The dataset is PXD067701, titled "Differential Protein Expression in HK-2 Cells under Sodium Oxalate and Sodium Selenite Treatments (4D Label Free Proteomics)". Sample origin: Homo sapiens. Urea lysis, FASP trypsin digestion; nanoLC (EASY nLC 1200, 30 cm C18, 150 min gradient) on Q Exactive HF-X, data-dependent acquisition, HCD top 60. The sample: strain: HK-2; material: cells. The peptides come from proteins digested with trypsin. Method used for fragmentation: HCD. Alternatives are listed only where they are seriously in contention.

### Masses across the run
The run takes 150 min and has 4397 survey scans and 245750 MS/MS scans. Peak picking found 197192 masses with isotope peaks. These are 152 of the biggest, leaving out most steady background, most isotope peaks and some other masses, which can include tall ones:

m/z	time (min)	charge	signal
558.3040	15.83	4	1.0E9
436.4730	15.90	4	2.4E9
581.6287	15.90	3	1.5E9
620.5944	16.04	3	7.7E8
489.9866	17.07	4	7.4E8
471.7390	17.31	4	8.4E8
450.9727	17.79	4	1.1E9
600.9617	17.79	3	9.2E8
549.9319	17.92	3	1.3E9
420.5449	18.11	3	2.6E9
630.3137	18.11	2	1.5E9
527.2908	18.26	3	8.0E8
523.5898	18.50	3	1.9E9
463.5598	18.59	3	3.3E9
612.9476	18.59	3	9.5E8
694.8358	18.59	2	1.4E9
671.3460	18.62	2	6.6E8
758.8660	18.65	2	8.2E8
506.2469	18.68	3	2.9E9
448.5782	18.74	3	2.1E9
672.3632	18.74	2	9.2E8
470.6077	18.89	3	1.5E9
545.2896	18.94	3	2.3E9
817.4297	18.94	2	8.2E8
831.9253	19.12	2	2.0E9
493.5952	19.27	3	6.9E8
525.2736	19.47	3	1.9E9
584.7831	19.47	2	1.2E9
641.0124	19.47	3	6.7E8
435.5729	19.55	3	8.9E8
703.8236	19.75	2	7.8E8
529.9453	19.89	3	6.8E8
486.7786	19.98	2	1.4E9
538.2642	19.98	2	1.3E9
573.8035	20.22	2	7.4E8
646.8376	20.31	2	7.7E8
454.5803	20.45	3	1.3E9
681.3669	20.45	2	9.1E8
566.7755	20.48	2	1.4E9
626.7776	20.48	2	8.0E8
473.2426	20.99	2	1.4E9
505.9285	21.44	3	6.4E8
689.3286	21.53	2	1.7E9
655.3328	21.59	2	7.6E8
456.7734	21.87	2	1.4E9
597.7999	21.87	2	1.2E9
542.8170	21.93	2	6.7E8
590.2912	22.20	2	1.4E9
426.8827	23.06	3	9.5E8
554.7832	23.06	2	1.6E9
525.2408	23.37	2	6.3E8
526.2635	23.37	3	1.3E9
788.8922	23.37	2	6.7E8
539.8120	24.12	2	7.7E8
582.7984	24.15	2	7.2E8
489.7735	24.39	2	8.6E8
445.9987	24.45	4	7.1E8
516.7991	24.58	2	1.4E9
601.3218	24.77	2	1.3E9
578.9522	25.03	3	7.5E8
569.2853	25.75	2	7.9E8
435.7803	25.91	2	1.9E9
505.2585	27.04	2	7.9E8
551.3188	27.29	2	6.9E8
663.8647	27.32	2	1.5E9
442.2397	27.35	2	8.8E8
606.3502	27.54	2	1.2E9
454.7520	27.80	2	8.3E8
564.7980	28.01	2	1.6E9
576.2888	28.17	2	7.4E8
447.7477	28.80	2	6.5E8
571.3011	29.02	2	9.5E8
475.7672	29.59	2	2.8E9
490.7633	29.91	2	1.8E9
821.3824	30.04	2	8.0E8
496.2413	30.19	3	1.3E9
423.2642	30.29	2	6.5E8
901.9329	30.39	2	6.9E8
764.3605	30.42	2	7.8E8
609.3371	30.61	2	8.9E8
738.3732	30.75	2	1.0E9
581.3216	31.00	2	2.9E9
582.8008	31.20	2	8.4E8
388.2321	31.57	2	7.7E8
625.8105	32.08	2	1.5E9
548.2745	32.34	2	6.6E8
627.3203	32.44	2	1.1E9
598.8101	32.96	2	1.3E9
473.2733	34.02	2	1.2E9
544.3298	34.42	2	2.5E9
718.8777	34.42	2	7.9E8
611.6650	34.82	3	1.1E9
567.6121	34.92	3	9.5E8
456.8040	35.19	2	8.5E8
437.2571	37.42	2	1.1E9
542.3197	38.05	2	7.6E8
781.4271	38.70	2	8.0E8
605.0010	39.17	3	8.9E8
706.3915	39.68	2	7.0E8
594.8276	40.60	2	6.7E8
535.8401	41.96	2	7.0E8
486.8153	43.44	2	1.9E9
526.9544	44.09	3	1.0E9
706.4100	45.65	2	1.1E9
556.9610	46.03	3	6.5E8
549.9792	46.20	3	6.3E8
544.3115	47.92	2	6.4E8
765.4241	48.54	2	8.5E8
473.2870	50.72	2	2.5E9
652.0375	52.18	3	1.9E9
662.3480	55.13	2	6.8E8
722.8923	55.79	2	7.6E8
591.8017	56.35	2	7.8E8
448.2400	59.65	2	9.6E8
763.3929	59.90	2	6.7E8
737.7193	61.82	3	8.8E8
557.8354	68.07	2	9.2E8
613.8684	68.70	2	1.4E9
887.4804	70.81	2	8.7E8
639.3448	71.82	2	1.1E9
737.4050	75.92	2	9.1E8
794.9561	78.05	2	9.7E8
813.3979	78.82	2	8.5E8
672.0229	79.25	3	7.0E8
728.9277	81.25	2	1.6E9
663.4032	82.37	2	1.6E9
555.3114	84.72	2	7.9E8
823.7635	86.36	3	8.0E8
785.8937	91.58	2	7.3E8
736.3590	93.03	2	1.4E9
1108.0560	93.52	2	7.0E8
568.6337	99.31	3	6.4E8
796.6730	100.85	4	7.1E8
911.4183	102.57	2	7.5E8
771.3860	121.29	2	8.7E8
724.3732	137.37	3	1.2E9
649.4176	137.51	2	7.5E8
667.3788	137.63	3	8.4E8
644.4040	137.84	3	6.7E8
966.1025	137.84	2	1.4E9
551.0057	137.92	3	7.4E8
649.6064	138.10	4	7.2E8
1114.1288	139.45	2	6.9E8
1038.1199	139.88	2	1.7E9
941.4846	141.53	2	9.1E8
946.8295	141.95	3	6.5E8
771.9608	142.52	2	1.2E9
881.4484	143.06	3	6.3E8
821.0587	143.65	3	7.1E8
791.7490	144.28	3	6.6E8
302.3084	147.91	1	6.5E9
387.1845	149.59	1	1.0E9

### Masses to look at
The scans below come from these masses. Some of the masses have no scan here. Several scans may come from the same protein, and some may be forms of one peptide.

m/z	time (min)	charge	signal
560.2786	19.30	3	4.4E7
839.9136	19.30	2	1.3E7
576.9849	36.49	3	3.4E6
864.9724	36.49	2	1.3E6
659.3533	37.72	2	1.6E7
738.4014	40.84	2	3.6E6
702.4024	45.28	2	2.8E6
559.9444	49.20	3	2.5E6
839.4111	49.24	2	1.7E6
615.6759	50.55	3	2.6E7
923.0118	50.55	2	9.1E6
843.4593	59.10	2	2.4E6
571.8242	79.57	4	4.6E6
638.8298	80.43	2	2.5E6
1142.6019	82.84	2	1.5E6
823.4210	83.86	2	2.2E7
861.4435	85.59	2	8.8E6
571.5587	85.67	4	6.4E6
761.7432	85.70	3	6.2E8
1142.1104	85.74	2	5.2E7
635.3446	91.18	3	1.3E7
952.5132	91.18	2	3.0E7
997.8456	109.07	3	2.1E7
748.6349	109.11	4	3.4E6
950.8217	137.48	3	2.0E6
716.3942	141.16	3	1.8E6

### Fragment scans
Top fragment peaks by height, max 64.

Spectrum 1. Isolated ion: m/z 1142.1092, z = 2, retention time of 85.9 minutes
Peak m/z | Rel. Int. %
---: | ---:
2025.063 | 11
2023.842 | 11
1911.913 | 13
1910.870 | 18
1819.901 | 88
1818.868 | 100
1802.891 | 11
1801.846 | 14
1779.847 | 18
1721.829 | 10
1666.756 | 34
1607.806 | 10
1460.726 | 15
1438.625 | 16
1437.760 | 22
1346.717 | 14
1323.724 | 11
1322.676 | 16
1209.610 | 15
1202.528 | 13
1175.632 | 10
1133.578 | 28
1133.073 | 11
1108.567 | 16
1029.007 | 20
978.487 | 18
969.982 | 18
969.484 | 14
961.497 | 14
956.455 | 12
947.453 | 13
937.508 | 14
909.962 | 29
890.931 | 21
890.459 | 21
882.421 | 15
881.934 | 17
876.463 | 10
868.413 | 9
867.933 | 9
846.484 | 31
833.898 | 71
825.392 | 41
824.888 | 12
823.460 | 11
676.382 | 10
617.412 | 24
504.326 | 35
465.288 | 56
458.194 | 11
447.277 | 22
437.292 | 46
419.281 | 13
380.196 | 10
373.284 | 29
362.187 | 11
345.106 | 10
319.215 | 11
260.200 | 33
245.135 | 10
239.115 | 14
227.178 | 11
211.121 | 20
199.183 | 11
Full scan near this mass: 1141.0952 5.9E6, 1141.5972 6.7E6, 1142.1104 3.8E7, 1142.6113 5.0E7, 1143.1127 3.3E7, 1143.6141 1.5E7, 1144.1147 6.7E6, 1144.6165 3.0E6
Ranked matches: {"IITHPNFNGNTLDNDIMLIK": "99%"}
Identified fragments:
199.183	a2
211.121	internal-TH-CO
227.178	b2
239.115	internal-TH
245.135	internal-IM
260.200	y2
345.106	internal-DND
373.284	y3
437.292	a4
447.277	b4-H2O
458.194	internal-LDND
465.288	b4
504.326	y4
617.412	y5
676.382	b6
823.460	b7
824.888	b15-H2O++
825.392	b15-NH3++
833.898	b15++
846.484	y7
881.934	b16-NH3++
890.459	b16++
909.962	y16++
937.508	b8
947.453	b17-NH3++
961.497	y8
969.484	y17-H2O++
969.982	y17-NH3++
978.487	y17++
1029.007	y18++
1108.567	b10
1133.073	parent-H2O++
1133.578	parent-NH3++
1175.632	y10
1209.610	b11
1322.676	b12
1346.717	y12
1460.726	y13
1607.806	y14
1666.756	b15
1721.829	y15
1779.847	b16
1801.846	y16-NH3
1910.870	b17

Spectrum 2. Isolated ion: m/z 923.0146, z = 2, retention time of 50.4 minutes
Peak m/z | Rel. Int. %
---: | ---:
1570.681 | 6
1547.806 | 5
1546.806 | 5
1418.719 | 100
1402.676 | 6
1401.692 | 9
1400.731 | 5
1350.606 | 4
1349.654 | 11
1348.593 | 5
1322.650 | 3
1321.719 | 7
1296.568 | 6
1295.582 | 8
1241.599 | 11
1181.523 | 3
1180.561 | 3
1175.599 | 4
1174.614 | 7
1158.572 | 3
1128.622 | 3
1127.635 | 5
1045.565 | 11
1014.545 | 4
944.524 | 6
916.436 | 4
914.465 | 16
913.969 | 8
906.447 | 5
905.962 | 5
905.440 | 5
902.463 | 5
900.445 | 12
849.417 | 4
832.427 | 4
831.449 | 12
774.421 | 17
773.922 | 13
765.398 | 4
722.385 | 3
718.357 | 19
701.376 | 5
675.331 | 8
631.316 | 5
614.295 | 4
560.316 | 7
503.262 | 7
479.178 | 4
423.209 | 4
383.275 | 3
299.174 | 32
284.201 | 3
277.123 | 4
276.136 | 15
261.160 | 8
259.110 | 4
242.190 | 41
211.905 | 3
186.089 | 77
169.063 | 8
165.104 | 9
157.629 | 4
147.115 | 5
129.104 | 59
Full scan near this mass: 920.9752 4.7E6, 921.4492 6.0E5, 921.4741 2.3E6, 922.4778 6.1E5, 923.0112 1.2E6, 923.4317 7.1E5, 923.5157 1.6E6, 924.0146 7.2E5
Ranked matches: {"GQLKPFETLLSQNQGGK": "99%"}
Identified fragments:
129.104	y1-H2O
147.115	y1
169.063	b2-NH3
186.089	b2
242.190	internal-LK
259.110	internal-FE-H2O
261.160	y3
277.123	internal-FE
299.174	b3
503.262	y5
614.295	y6-NH3
631.316	y6
718.357	y7
765.398	y14-NH3++
773.922	y14++
774.421	y14++ isotope
831.449	y8
944.524	y9
1045.565	y10
1127.635	b10
1174.614	y11
1400.731	y13-H2O
1401.692	y13-NH3
1418.719	y13
1546.806	y14
1547.806	y14 isotope

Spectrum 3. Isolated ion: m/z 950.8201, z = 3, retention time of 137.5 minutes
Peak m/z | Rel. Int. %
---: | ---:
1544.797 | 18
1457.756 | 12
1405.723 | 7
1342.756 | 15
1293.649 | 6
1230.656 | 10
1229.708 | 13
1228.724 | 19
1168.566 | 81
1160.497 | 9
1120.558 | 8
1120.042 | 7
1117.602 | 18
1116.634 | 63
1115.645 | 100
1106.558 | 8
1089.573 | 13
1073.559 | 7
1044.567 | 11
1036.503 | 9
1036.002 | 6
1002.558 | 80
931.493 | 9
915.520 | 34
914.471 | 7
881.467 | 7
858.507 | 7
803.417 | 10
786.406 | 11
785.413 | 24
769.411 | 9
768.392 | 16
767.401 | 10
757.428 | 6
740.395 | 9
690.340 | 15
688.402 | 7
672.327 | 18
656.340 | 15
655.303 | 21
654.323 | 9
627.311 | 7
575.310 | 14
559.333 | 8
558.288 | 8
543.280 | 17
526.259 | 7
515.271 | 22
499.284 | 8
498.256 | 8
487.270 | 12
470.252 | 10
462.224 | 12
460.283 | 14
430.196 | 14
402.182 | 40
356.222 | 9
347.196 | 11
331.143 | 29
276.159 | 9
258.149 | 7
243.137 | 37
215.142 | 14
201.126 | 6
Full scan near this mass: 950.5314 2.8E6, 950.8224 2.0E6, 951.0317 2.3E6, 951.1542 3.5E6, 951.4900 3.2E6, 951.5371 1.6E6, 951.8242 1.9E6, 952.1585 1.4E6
Ranked matches: {"SGWALPPAPHSYINEWLQIDLGEEK": "99%"}
Identified fragments:
258.149	y2-H2O
276.159	y2
331.143	b3
402.182	b4
462.224	y4
487.270	a5
515.271	b5
558.288	y5-NH3
575.310	y5
672.327	y6-H2O
690.340	y6
785.413	y7-H2O
786.406	y7-NH3
803.417	y7
914.471	y8-NH3
931.493	y8
1036.002	y17++
1036.503	y17++ isotope
1044.567	y9
1120.042	y19++
1230.656	y10

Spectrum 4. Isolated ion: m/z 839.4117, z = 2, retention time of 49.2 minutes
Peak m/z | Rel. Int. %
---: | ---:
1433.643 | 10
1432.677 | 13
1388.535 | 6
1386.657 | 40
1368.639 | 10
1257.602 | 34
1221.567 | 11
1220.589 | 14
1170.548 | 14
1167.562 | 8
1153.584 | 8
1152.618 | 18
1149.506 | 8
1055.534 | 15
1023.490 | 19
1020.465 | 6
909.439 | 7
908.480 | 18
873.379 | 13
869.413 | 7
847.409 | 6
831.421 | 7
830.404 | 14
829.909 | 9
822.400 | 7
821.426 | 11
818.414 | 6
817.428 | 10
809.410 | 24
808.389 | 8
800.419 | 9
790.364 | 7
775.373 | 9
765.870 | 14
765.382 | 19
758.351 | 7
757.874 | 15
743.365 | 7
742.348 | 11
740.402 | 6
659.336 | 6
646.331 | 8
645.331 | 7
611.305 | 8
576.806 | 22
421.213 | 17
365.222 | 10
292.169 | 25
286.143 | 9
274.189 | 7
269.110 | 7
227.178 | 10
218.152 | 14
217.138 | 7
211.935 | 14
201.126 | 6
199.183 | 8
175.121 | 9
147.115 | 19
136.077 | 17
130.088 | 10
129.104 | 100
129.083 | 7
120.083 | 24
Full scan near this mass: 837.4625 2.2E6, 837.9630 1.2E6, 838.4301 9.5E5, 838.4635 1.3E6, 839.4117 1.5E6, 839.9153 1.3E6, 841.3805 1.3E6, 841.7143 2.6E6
Ranked matches: {"YKESFDVGC[+57.0215]NLFAK": "99%"}
Identified fragments:
120.083	immonium F
129.104	y1-H2O
130.088	y1-NH3
136.077	immonium Y
147.115	y1
201.126	y2-NH3
218.152	y2
292.169	b2
365.222	y3
421.213	b3
757.874	y13++
809.410	y7
830.404	parent-H2O++
869.413	b7
908.480	y8
1023.490	y9
1170.548	y10
1257.602	y11
1368.639	y12-H2O
1386.657	y12

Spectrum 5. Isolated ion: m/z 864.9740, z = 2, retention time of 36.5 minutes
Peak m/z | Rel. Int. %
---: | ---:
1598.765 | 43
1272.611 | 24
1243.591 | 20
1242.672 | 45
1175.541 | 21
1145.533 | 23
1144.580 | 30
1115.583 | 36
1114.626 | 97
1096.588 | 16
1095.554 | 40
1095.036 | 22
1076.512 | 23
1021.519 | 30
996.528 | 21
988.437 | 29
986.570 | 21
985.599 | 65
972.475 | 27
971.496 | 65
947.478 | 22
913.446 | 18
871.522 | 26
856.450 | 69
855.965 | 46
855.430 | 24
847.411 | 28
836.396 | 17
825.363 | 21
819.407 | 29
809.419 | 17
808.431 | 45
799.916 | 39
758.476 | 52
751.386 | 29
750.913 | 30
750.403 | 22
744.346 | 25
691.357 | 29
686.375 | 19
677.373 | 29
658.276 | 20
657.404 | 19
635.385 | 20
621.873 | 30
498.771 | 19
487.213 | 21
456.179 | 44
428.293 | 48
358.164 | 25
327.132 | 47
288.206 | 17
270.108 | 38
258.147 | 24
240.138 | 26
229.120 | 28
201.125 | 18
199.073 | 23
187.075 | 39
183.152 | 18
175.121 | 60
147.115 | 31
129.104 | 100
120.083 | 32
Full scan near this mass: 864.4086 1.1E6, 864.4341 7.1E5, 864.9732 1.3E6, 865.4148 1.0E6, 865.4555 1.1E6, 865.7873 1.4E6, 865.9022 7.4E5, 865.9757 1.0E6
Ranked matches: {"LDEEKENLTQQLLR": "99%"}
Identified fragments:
175.121	y1
201.125	a2
229.120	b2
288.206	y2
358.164	b3
487.213	b4
621.873	y10++
657.404	y5
677.373	y11-H2O++
686.375	y11++
744.346	b6
750.913	y12++
799.916	y13-NH3++
808.431	y13++
855.965	parent-H2O++
856.450	parent-NH3++
871.522	y7
971.496	b8
985.599	y8
1114.626	y9

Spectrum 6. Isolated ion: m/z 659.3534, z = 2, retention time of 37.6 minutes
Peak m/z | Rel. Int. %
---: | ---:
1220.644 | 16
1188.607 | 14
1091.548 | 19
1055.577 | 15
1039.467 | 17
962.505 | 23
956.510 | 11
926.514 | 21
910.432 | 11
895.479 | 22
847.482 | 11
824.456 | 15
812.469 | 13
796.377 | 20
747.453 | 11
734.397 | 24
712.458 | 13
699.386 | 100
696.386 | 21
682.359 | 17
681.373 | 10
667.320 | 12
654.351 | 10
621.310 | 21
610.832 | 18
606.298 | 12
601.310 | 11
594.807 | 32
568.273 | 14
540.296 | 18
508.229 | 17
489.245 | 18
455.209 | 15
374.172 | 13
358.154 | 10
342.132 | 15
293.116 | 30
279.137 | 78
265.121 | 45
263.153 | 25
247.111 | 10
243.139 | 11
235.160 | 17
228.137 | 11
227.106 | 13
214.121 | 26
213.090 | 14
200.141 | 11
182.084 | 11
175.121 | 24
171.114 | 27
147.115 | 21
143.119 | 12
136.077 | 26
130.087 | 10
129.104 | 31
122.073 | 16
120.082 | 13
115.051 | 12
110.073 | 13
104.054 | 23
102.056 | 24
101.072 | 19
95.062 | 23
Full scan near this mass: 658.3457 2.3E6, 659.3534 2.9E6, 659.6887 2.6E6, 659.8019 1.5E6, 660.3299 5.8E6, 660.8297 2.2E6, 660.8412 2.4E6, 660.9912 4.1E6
Ranked matches: {"EYVNLPINGNGK": "99%"}
Identified fragments:
102.056	a1
129.104	y1-H2O
130.087	y1-NH3
136.077	immonium Y
147.115	y1
265.121	a2
293.116	b2
374.172	b3-H2O
489.245	y5
601.310	b5-H2O
682.359	y7-NH3
699.386	y7
812.469	y8
926.514	y9

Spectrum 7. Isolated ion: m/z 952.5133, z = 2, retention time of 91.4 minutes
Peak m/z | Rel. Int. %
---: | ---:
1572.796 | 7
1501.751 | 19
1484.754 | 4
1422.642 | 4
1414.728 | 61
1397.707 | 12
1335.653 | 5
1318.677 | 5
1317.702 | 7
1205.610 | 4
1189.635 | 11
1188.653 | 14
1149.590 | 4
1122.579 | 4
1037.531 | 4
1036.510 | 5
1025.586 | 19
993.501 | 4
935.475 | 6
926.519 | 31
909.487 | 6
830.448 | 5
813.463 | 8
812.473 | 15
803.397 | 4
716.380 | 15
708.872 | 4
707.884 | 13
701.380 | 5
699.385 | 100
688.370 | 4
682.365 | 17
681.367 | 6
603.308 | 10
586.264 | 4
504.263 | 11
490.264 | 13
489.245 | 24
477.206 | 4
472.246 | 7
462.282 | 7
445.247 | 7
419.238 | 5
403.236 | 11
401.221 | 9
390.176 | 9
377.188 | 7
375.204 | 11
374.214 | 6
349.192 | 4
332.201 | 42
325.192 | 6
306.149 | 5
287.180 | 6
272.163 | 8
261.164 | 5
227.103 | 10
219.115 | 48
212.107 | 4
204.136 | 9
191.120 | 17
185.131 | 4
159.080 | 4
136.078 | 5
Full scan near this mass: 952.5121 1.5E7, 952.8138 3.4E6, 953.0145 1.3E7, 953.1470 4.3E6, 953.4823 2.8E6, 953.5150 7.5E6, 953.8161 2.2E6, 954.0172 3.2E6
Relative to scan 6, this peptide measures about 586.32 Da heavier. Recurring here: scan 6's y5, y7, y8 and y9.
Ranked matches: {"AFLASPEYVNLPINGNGK": "99%"}
Identified fragments:
136.078	immonium Y
159.080	internal-AS
185.131	internal-LA
191.120	a2
204.136	y2
219.115	b2
227.103	internal-PE
261.164	internal-FL
272.163	internal-LAS
325.192	internal-NLP
332.201	b3
375.204	y4
377.188	internal-YVN
403.236	b4
477.206	internal-SPEY
489.245	y5
490.264	b5
682.365	y7-NH3
688.370	a7
699.385	y7
707.884	y13++
716.380	b7
812.473	y8
909.487	y9-NH3
926.519	y9
1025.586	y10
1188.653	y11
1205.610	b11
1317.702	y12
1397.707	y13-NH3
1414.728	y13
1484.754	y14-NH3
1501.751	y14
1572.796	y15

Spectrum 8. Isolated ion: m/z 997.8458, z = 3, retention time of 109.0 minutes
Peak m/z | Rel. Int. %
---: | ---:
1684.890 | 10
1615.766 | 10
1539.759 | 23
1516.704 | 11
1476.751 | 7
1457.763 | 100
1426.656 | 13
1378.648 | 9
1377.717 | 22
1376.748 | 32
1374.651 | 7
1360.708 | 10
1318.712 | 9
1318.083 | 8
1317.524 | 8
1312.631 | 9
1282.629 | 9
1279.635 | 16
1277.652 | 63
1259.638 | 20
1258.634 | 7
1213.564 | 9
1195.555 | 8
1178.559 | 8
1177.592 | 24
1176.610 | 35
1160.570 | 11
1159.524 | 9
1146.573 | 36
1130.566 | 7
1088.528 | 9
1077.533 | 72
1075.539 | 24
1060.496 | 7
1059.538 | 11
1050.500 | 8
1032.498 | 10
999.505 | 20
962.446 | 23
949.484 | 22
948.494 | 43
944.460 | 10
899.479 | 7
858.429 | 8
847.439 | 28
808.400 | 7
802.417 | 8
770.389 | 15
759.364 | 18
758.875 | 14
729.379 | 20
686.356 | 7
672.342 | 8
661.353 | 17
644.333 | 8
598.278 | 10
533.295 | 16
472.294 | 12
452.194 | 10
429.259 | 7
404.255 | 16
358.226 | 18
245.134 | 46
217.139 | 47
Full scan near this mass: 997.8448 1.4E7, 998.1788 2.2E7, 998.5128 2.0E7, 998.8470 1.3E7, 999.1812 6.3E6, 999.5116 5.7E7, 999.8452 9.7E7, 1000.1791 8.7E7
Ranked matches: {"MLLADQGQSWKEEVVTVETWQEGSLK": "99%"}
Identified fragments:
217.139	a2
245.134	b2
358.226	b3
404.255	y4
429.259	b4
533.295	y5
644.333	y6-NH3
661.353	y6
672.342	b6
729.379	y13-H2O++
758.875	b13++
808.400	b14++
847.439	y7
858.429	y15-H2O++
944.460	b9
948.494	y8
949.484	b17-NH3++
1059.538	y18-NH3++
1060.496	y9-NH3
1077.533	y9
1160.570	y20++
1176.610	y10
1258.634	b11
1259.638	y11-H2O
1277.652	y11
1457.763	y13-H2O
1516.704	b13
1615.766	b14

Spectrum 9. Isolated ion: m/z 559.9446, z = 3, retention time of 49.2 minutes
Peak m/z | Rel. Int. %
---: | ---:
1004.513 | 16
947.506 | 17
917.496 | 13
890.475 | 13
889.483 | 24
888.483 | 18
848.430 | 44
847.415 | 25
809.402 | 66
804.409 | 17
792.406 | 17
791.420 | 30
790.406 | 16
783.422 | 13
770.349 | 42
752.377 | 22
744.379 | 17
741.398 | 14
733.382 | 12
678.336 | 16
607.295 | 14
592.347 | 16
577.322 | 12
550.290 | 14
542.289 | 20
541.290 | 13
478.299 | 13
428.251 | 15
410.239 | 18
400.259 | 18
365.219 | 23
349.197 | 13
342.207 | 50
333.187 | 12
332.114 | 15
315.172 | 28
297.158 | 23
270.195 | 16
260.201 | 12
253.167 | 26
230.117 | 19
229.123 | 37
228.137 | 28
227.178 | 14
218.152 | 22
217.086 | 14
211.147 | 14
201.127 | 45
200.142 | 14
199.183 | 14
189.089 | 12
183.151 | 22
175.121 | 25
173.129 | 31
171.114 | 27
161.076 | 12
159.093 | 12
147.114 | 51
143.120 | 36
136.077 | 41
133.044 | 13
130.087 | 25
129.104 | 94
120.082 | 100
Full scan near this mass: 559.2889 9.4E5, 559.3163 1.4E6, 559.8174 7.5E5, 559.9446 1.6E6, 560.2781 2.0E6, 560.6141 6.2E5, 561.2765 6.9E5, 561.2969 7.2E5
The same neutral mass as scan 4, in a different charge state and at about the same time. Shared peaks include that scan's y1, y2, y3 and y7.
Ranked matches: {"YKESFDVGC[+57.0215]NLFAK": "99%"}
Identified fragments:
120.082	immonium F
129.104	y1-H2O
130.087	y1-NH3
133.044	immonium C(cam)
136.077	immonium Y
147.114	y1
200.142	y2-H2O
201.127	y2-NH3
218.152	y2
365.219	y3
478.299	y4
592.347	y5
752.377	y6
770.349	b6
809.402	y7

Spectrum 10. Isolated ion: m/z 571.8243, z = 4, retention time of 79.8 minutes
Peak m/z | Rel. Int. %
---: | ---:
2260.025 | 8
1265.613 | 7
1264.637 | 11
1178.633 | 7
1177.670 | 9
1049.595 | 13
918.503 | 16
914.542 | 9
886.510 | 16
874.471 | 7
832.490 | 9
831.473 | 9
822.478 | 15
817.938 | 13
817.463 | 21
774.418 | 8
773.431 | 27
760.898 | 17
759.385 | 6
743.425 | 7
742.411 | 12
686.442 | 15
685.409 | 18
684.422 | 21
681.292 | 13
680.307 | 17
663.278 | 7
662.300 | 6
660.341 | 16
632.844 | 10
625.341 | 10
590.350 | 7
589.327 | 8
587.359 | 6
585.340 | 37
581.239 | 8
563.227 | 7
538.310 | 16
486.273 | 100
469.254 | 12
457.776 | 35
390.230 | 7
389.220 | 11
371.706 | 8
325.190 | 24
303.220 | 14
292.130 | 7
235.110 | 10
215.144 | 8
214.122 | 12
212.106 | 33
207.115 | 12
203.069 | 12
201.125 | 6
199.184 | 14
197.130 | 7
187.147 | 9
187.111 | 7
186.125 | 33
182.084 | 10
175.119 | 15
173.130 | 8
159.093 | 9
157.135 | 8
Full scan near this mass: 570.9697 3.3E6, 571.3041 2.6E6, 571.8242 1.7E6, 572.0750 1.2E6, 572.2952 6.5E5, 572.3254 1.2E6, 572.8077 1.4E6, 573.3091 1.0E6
Ranked matches: none found

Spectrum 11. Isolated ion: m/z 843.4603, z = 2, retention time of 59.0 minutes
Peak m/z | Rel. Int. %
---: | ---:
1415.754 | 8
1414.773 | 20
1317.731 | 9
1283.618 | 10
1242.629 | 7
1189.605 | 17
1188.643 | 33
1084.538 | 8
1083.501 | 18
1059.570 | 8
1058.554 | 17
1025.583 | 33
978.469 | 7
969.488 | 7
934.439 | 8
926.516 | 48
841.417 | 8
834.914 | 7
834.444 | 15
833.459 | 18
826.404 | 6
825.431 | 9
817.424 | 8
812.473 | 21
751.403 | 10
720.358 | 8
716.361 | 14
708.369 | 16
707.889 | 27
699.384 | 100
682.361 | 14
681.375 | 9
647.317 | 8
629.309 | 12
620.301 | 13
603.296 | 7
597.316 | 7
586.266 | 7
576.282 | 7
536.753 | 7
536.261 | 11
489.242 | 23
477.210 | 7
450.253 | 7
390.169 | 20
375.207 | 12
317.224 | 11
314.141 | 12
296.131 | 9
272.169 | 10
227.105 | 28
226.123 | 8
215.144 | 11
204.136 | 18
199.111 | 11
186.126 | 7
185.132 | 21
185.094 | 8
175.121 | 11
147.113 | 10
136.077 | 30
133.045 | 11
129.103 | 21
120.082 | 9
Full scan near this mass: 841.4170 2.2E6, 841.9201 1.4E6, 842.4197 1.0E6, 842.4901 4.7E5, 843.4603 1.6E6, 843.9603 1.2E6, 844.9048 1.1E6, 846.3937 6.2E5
Compared with scan 7, this peptide measures about 218.11 Da lighter. The peaks in common include that scan's y4, y5, y7, y8, y9, y10, y11 and y13++. Shifted by that mass: that scan's b4 to 185.132 (b2 here).
Ranked matches: {"LASPEYVNLPINGNGK": "99%"}
Identified fragments:
129.103	y1-H2O
136.077	immonium Y
147.113	y1
185.132	b2
186.126	y2-H2O
204.136	y2
375.207	y4
390.169	internal-PEY
489.242	y5
682.361	y7-NH3
699.384	y7
707.889	y13++
751.403	y14++
812.473	y8
834.444	parent-H2O++
926.516	y9
1025.583	y10
1188.643	y11

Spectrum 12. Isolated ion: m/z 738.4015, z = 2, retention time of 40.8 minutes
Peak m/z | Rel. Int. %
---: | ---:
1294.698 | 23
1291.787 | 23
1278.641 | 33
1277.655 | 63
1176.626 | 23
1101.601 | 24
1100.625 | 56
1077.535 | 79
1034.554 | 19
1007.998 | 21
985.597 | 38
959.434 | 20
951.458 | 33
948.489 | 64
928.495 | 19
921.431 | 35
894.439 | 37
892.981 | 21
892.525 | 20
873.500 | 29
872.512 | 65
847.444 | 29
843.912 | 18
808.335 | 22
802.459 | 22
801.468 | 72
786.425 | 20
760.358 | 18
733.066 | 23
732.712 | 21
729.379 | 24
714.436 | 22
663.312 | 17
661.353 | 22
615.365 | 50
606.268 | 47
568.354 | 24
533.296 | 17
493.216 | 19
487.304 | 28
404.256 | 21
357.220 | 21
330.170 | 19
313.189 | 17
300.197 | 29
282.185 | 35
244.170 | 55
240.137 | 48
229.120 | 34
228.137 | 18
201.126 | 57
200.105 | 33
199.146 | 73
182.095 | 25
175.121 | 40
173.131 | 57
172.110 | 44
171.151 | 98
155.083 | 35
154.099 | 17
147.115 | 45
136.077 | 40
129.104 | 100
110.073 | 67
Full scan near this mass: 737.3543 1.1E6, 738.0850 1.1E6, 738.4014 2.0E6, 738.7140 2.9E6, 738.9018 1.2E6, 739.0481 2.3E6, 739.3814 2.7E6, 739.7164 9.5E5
Compared with scan 8, this peptide measures about 1515.73 Da lighter. The peaks in common include that scan's y4, y5, y6, y7, y8, y9 and y11.
Ranked matches: {"VVTVETWQEGSLK": "99%"}
Identified fragments:
129.104	y1-H2O
147.115	y1
171.151	a2
199.146	b2
282.185	b3-H2O
300.197	b3
330.170	internal-TVE
404.256	y4
533.296	y5
661.353	y6
847.444	y7
948.489	y8
1077.535	y9
1277.655	y11

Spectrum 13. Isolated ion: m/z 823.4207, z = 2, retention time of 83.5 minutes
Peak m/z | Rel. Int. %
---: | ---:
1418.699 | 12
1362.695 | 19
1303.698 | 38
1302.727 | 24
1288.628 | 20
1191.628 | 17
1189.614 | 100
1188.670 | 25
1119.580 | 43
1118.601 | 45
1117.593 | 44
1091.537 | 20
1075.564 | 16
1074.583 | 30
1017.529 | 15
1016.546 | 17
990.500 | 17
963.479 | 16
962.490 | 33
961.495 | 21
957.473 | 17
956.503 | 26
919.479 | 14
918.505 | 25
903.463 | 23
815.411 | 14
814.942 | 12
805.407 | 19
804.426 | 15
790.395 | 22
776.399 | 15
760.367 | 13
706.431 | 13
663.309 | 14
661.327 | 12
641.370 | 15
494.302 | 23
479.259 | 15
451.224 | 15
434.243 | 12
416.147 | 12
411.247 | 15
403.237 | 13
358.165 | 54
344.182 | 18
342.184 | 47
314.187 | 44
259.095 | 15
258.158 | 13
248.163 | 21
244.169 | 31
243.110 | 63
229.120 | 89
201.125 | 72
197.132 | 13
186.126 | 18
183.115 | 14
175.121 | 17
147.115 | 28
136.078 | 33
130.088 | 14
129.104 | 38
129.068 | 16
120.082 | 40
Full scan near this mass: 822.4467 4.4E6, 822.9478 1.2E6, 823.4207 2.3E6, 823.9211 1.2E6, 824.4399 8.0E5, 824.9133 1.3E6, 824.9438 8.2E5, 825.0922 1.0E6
Ranked matches: {"DGDQLTLADC[+57.0215]SLLPK": "80%"}
Identified fragments:
129.104	y1-H2O
130.088	y1-NH3
147.115	y1
244.169	y2
416.147	b4
815.411	y7-NH3
903.463	y8
1016.546	y9
1117.593	y10
1118.601	y10 isotope

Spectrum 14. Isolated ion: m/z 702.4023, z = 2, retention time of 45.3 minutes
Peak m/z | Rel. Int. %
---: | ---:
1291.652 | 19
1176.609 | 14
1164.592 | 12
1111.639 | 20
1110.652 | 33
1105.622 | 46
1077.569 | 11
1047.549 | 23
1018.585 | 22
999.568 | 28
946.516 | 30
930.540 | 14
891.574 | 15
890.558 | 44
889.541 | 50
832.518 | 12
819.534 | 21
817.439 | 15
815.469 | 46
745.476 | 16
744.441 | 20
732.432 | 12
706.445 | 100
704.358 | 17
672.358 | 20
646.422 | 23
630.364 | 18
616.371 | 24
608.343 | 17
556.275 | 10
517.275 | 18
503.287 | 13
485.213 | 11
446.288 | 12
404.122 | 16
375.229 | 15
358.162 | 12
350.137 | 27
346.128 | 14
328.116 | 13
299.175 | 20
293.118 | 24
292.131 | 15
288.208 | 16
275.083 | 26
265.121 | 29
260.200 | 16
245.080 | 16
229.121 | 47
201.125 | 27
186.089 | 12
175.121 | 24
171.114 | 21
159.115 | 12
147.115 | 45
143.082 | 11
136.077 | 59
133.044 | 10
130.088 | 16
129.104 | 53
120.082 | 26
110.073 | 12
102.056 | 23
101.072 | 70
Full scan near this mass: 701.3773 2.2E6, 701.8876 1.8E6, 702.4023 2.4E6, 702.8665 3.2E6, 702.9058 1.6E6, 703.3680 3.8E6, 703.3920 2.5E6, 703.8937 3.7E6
Ranked matches: {"LGQSEGSVSLSLVK": "99%"}
Identified fragments:
101.072	immonium Q
102.056	immonium E
129.104	y1-H2O
130.088	y1-NH3
147.115	y1
171.114	b2
299.175	b3
608.343	y12-H2O++
646.422	y6
745.476	y7
832.518	y8
889.541	y9
1018.585	y10
1105.622	y11

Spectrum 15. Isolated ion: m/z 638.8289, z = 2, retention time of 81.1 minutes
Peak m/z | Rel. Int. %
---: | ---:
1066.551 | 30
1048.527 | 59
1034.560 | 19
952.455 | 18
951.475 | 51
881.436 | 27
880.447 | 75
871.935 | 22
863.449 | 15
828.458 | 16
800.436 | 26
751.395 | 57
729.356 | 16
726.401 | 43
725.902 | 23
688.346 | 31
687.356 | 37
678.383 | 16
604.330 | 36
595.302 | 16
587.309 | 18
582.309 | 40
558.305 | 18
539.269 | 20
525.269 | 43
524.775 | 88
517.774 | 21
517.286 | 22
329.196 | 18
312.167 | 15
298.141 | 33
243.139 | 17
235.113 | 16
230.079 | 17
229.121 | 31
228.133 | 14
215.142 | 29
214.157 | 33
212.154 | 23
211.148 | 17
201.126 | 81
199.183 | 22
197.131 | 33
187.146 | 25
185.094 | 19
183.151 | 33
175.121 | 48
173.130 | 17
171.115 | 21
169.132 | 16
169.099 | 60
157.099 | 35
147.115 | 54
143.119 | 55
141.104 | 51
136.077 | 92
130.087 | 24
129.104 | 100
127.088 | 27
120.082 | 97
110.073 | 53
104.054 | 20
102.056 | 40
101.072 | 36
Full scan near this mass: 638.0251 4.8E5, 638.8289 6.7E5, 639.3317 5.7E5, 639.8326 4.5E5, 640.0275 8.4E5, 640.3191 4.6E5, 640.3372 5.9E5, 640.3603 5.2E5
Ranked matches: {"DIPAEFSGVWR": "99%"}
Identified fragments:
102.056	immonium E
120.082	immonium F
175.121	y1
201.126	a2
229.121	b2
298.141	internal-PAE
517.286	y4
524.775	y9++
587.309	y5-NH3
604.330	y5
751.395	y6
880.447	y7
951.475	y8
1048.527	y9

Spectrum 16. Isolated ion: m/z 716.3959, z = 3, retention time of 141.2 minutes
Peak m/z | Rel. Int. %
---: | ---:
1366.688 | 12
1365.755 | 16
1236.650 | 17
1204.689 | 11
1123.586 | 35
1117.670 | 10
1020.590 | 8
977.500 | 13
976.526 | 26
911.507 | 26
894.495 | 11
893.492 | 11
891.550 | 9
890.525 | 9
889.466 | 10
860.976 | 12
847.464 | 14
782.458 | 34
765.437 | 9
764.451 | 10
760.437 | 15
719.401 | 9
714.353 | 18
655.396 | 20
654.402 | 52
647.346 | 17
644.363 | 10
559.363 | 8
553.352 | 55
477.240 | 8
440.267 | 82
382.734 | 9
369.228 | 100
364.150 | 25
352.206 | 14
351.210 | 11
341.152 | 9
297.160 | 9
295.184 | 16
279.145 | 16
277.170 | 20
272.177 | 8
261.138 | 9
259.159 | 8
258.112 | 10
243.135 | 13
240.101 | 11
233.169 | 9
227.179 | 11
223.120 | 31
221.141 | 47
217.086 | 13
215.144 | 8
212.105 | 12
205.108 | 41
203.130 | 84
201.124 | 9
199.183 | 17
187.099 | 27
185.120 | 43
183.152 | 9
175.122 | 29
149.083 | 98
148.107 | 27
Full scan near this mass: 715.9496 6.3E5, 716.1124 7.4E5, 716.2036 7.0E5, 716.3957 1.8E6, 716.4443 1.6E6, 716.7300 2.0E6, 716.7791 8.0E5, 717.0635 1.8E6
Ranked matches: {"TDFIKIEEFLEQTLAPPR": "99%"}
Identified fragments:
175.122	y1
185.120	y3++
217.086	b2
272.177	y2
352.206	y3-NH3
364.150	b3
369.228	y3
382.734	y7-H2O++
440.267	y4
477.240	b4
553.352	y5
644.363	y16+++
654.402	y6
764.451	y7-H2O
765.437	y7-NH3
782.458	y7
847.464	b7
893.492	y8-H2O
894.495	y8-H2O isotope
911.507	y8
976.526	b8
1123.586	b9
1236.650	b10

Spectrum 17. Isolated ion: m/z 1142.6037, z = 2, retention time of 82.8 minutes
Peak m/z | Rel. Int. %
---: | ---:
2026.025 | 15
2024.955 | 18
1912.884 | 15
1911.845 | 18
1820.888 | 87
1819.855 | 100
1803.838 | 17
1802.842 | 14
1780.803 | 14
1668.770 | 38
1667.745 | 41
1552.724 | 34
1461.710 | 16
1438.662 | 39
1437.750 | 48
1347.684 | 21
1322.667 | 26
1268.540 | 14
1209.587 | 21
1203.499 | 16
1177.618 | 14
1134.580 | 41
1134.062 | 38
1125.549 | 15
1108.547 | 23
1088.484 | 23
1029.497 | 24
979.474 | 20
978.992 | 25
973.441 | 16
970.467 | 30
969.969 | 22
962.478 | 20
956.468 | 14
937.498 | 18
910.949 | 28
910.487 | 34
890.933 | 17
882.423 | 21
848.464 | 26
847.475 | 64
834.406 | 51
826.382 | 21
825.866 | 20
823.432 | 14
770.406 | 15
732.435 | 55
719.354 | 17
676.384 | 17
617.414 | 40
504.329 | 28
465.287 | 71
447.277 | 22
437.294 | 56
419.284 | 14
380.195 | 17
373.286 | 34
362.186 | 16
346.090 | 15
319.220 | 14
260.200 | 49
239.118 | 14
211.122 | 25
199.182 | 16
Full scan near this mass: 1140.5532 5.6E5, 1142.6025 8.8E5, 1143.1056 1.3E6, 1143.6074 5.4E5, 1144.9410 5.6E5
Compared with scan 1, the neutral mass is about 0.99 Da heavier. The peaks in common include that scan's b8, b10, b11, b12, y2, y3, y4 and y5. Shifted by that mass, divided by the ion's charge: that scan's b15 to 1667.745, b16++ to 890.933, y7 to 847.475, y8 to 962.478, y12 to 1347.684.
Ranked matches: {"IITHPNFNGNTLDN[+0.9840]DIMLIK": "99%"}
Identified fragments:
199.182	a2
260.200	y2
346.090	internal-DN[+0.9840]D
373.286	y3
447.277	b4-H2O
465.287	b4
504.329	y4
617.414	y5
676.384	b6
719.354	b13++
732.435	y6
823.432	b7
825.866	b15-NH3++
847.475	y7
882.423	b16-NH3++
890.933	b16++
937.498	b8
956.468	b17++
962.478	y8
969.969	y17-H2O++
970.467	y17-NH3++
978.992	y17++
1029.497	y18++
1108.547	b10
1134.062	parent-NH3++
1209.587	b11
1322.667	b12
1347.684	y12
1461.710	y13
1552.724	b14
1667.745	b15
1802.842	y16-NH3
1803.838	y16-NH3 isotope
1819.855	y16
2024.955	b18

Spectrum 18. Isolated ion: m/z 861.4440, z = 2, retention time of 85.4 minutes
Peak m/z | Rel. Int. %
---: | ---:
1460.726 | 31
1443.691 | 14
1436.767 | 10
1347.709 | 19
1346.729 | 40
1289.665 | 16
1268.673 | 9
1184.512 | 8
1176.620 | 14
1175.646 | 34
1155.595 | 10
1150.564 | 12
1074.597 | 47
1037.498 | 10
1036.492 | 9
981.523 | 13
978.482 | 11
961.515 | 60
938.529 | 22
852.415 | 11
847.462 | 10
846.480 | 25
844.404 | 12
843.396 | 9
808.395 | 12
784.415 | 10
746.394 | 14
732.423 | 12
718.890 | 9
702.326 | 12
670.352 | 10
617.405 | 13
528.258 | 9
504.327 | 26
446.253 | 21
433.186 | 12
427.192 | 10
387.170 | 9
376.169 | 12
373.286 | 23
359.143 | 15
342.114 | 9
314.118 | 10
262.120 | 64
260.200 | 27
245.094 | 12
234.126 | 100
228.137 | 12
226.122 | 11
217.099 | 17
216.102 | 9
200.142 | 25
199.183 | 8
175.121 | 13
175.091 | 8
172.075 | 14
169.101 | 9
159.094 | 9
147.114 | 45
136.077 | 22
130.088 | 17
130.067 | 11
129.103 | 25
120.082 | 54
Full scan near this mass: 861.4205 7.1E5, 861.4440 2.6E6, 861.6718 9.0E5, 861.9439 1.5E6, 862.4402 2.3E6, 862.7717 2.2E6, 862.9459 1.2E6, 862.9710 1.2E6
Against scan 1, the neutral mass is about 561.33 Da lighter. Shared peaks include that scan's y2, y3, y4, y5, y7, y8, y10 and y12. Moved by the same mass: that scan's b8 to 376.169 (b3 here).
Ranked matches: {"NFNGNTLDNDIMLIK": "99%"}
Identified fragments:
120.082	immonium F
129.103	y1-H2O
130.088	y1-NH3
147.114	y1
172.075	internal-NG
216.102	internal-NT
234.126	a2
245.094	b2-NH3
260.200	y2
262.120	b2
359.143	b3-NH3
373.286	y3
376.169	b3
433.186	b4
504.327	y4
617.405	y5
846.480	y7
961.515	y8
1074.597	y9
1175.646	y10
1346.729	y12

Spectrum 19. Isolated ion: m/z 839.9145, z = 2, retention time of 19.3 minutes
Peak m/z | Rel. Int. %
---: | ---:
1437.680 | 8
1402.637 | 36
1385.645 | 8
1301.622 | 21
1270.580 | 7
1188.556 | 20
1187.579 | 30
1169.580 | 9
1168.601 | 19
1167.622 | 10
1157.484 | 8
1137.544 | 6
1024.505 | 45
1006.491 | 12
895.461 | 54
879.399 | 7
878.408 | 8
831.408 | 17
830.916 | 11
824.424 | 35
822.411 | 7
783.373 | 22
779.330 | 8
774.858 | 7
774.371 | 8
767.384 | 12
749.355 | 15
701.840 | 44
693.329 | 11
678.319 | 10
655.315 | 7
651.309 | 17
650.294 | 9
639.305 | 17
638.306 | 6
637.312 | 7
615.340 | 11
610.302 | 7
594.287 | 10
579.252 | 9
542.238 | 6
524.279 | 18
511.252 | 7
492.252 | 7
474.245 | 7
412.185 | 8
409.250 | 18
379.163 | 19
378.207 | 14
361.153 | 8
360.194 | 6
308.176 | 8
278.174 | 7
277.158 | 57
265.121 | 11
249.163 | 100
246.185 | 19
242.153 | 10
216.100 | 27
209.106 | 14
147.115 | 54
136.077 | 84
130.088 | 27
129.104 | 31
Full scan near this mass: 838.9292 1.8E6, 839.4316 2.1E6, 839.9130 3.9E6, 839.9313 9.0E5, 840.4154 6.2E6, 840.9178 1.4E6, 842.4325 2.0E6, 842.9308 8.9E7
Ranked matches: {"IYTNYEAGKDDYVK": "99%"}
Identified fragments:
129.104	y1-H2O
130.088	y1-NH3
136.077	immonium Y
147.115	y1
216.100	internal-TN
246.185	y2
249.163	a2
265.121	internal-YT
277.158	b2
360.194	b3-H2O
361.153	internal-YTN-H2O
378.207	b3
379.163	internal-YTN
409.250	y3
474.245	b4-H2O
492.252	b4
524.279	y4
594.287	y10++
637.312	b5-H2O
639.305	y5
651.309	y11++
655.315	b5
693.329	y12-NH3++
701.840	y12++
774.371	y13-H2O++
774.858	y13-NH3++
783.373	y13++
824.424	y7
830.916	parent-H2O++
831.408	parent-NH3++
895.461	y8
1006.491	y9-H2O
1024.505	y9
1137.544	b10-H2O
1169.580	y10-H2O
1187.579	y10
1270.580	b11
1301.622	y11
1385.645	y12-NH3

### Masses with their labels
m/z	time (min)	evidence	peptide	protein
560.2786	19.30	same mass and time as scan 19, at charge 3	IYTNYEAGKDDYVK	GSTP1
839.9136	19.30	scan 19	IYTNYEAGKDDYVK	GSTP1
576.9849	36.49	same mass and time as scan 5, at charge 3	LDEEKENLTQQLLR	PHLDB2
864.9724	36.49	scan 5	LDEEKENLTQQLLR	PHLDB2
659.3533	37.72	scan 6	EYVNLPINGNGK	GSTP1
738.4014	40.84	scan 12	VVTVETWQEGSLK	GSTP1
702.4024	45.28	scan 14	LGQSEGSVSLSLVK	REXO4
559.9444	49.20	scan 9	YKESFDVGC[+57.0215]NLFAK	CLIC2
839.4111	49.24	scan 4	YKESFDVGC[+57.0215]NLFAK	CLIC2
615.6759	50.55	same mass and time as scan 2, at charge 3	GQLKPFETLLSQNQGGK	GSTP1
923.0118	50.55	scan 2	GQLKPFETLLSQNQGGK	GSTP1
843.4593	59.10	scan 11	LASPEYVNLPINGNGK	GSTP1
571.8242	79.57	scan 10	unassigned	-
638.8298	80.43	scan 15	DIPAEFSGVWR	CLIC2
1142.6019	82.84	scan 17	IITHPNFNGNTLDN[+0.9840]DIMLIK	Trypsin (P00761) of Sus scrofa, a contaminant
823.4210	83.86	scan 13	DGDQLTLADC[+57.0215]SLLPK (uncertain)	CLIC2, if the peptide is right
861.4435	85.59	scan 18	NFNGNTLDNDIMLIK	Trypsin (P00761) of Sus scrofa, a contaminant
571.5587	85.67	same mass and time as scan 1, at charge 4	IITHPNFNGNTLDNDIMLIK	Trypsin (P00761) of Sus scrofa, a contaminant
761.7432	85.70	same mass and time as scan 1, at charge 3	IITHPNFNGNTLDNDIMLIK	Trypsin (P00761) of Sus scrofa, a contaminant
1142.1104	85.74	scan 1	IITHPNFNGNTLDNDIMLIK	Trypsin (P00761) of Sus scrofa, a contaminant
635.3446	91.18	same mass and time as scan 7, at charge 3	AFLASPEYVNLPINGNGK	GSTP1
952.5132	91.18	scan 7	AFLASPEYVNLPINGNGK	GSTP1
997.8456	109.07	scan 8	MLLADQGQSWKEEVVTVETWQEGSLK	GSTP1
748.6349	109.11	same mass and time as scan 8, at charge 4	MLLADQGQSWKEEVVTVETWQEGSLK	GSTP1
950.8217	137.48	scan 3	SGWALPPAPHSYINEWLQIDLGEEK	NRP1
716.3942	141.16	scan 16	TDFIKIEEFLEQTLAPPR	CLIC2

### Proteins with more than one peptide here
- Scans 1, 17 and 18: 2 peptides of Trypsin (P00761, Sus scrofa), a common contaminant. These scans cover residues 78-97 of its 231 residues.
- Scans 2, 6, 7, 8, 11, 12 and 19: 7 peptides of Glutathione S-transferase P (GSTP1, P09211). These scans cover residues 20-45, 108-121, 125-141 and 192-209 of its 210 residues.
- Scans 4, 9, 15 and 16: 3 peptides of Chloride intracellular channel protein 2 (CLIC2, O15247). These scans cover residues 81-98, 106-119 and 204-214 of its 247 residues. Scan 13 may belong here too.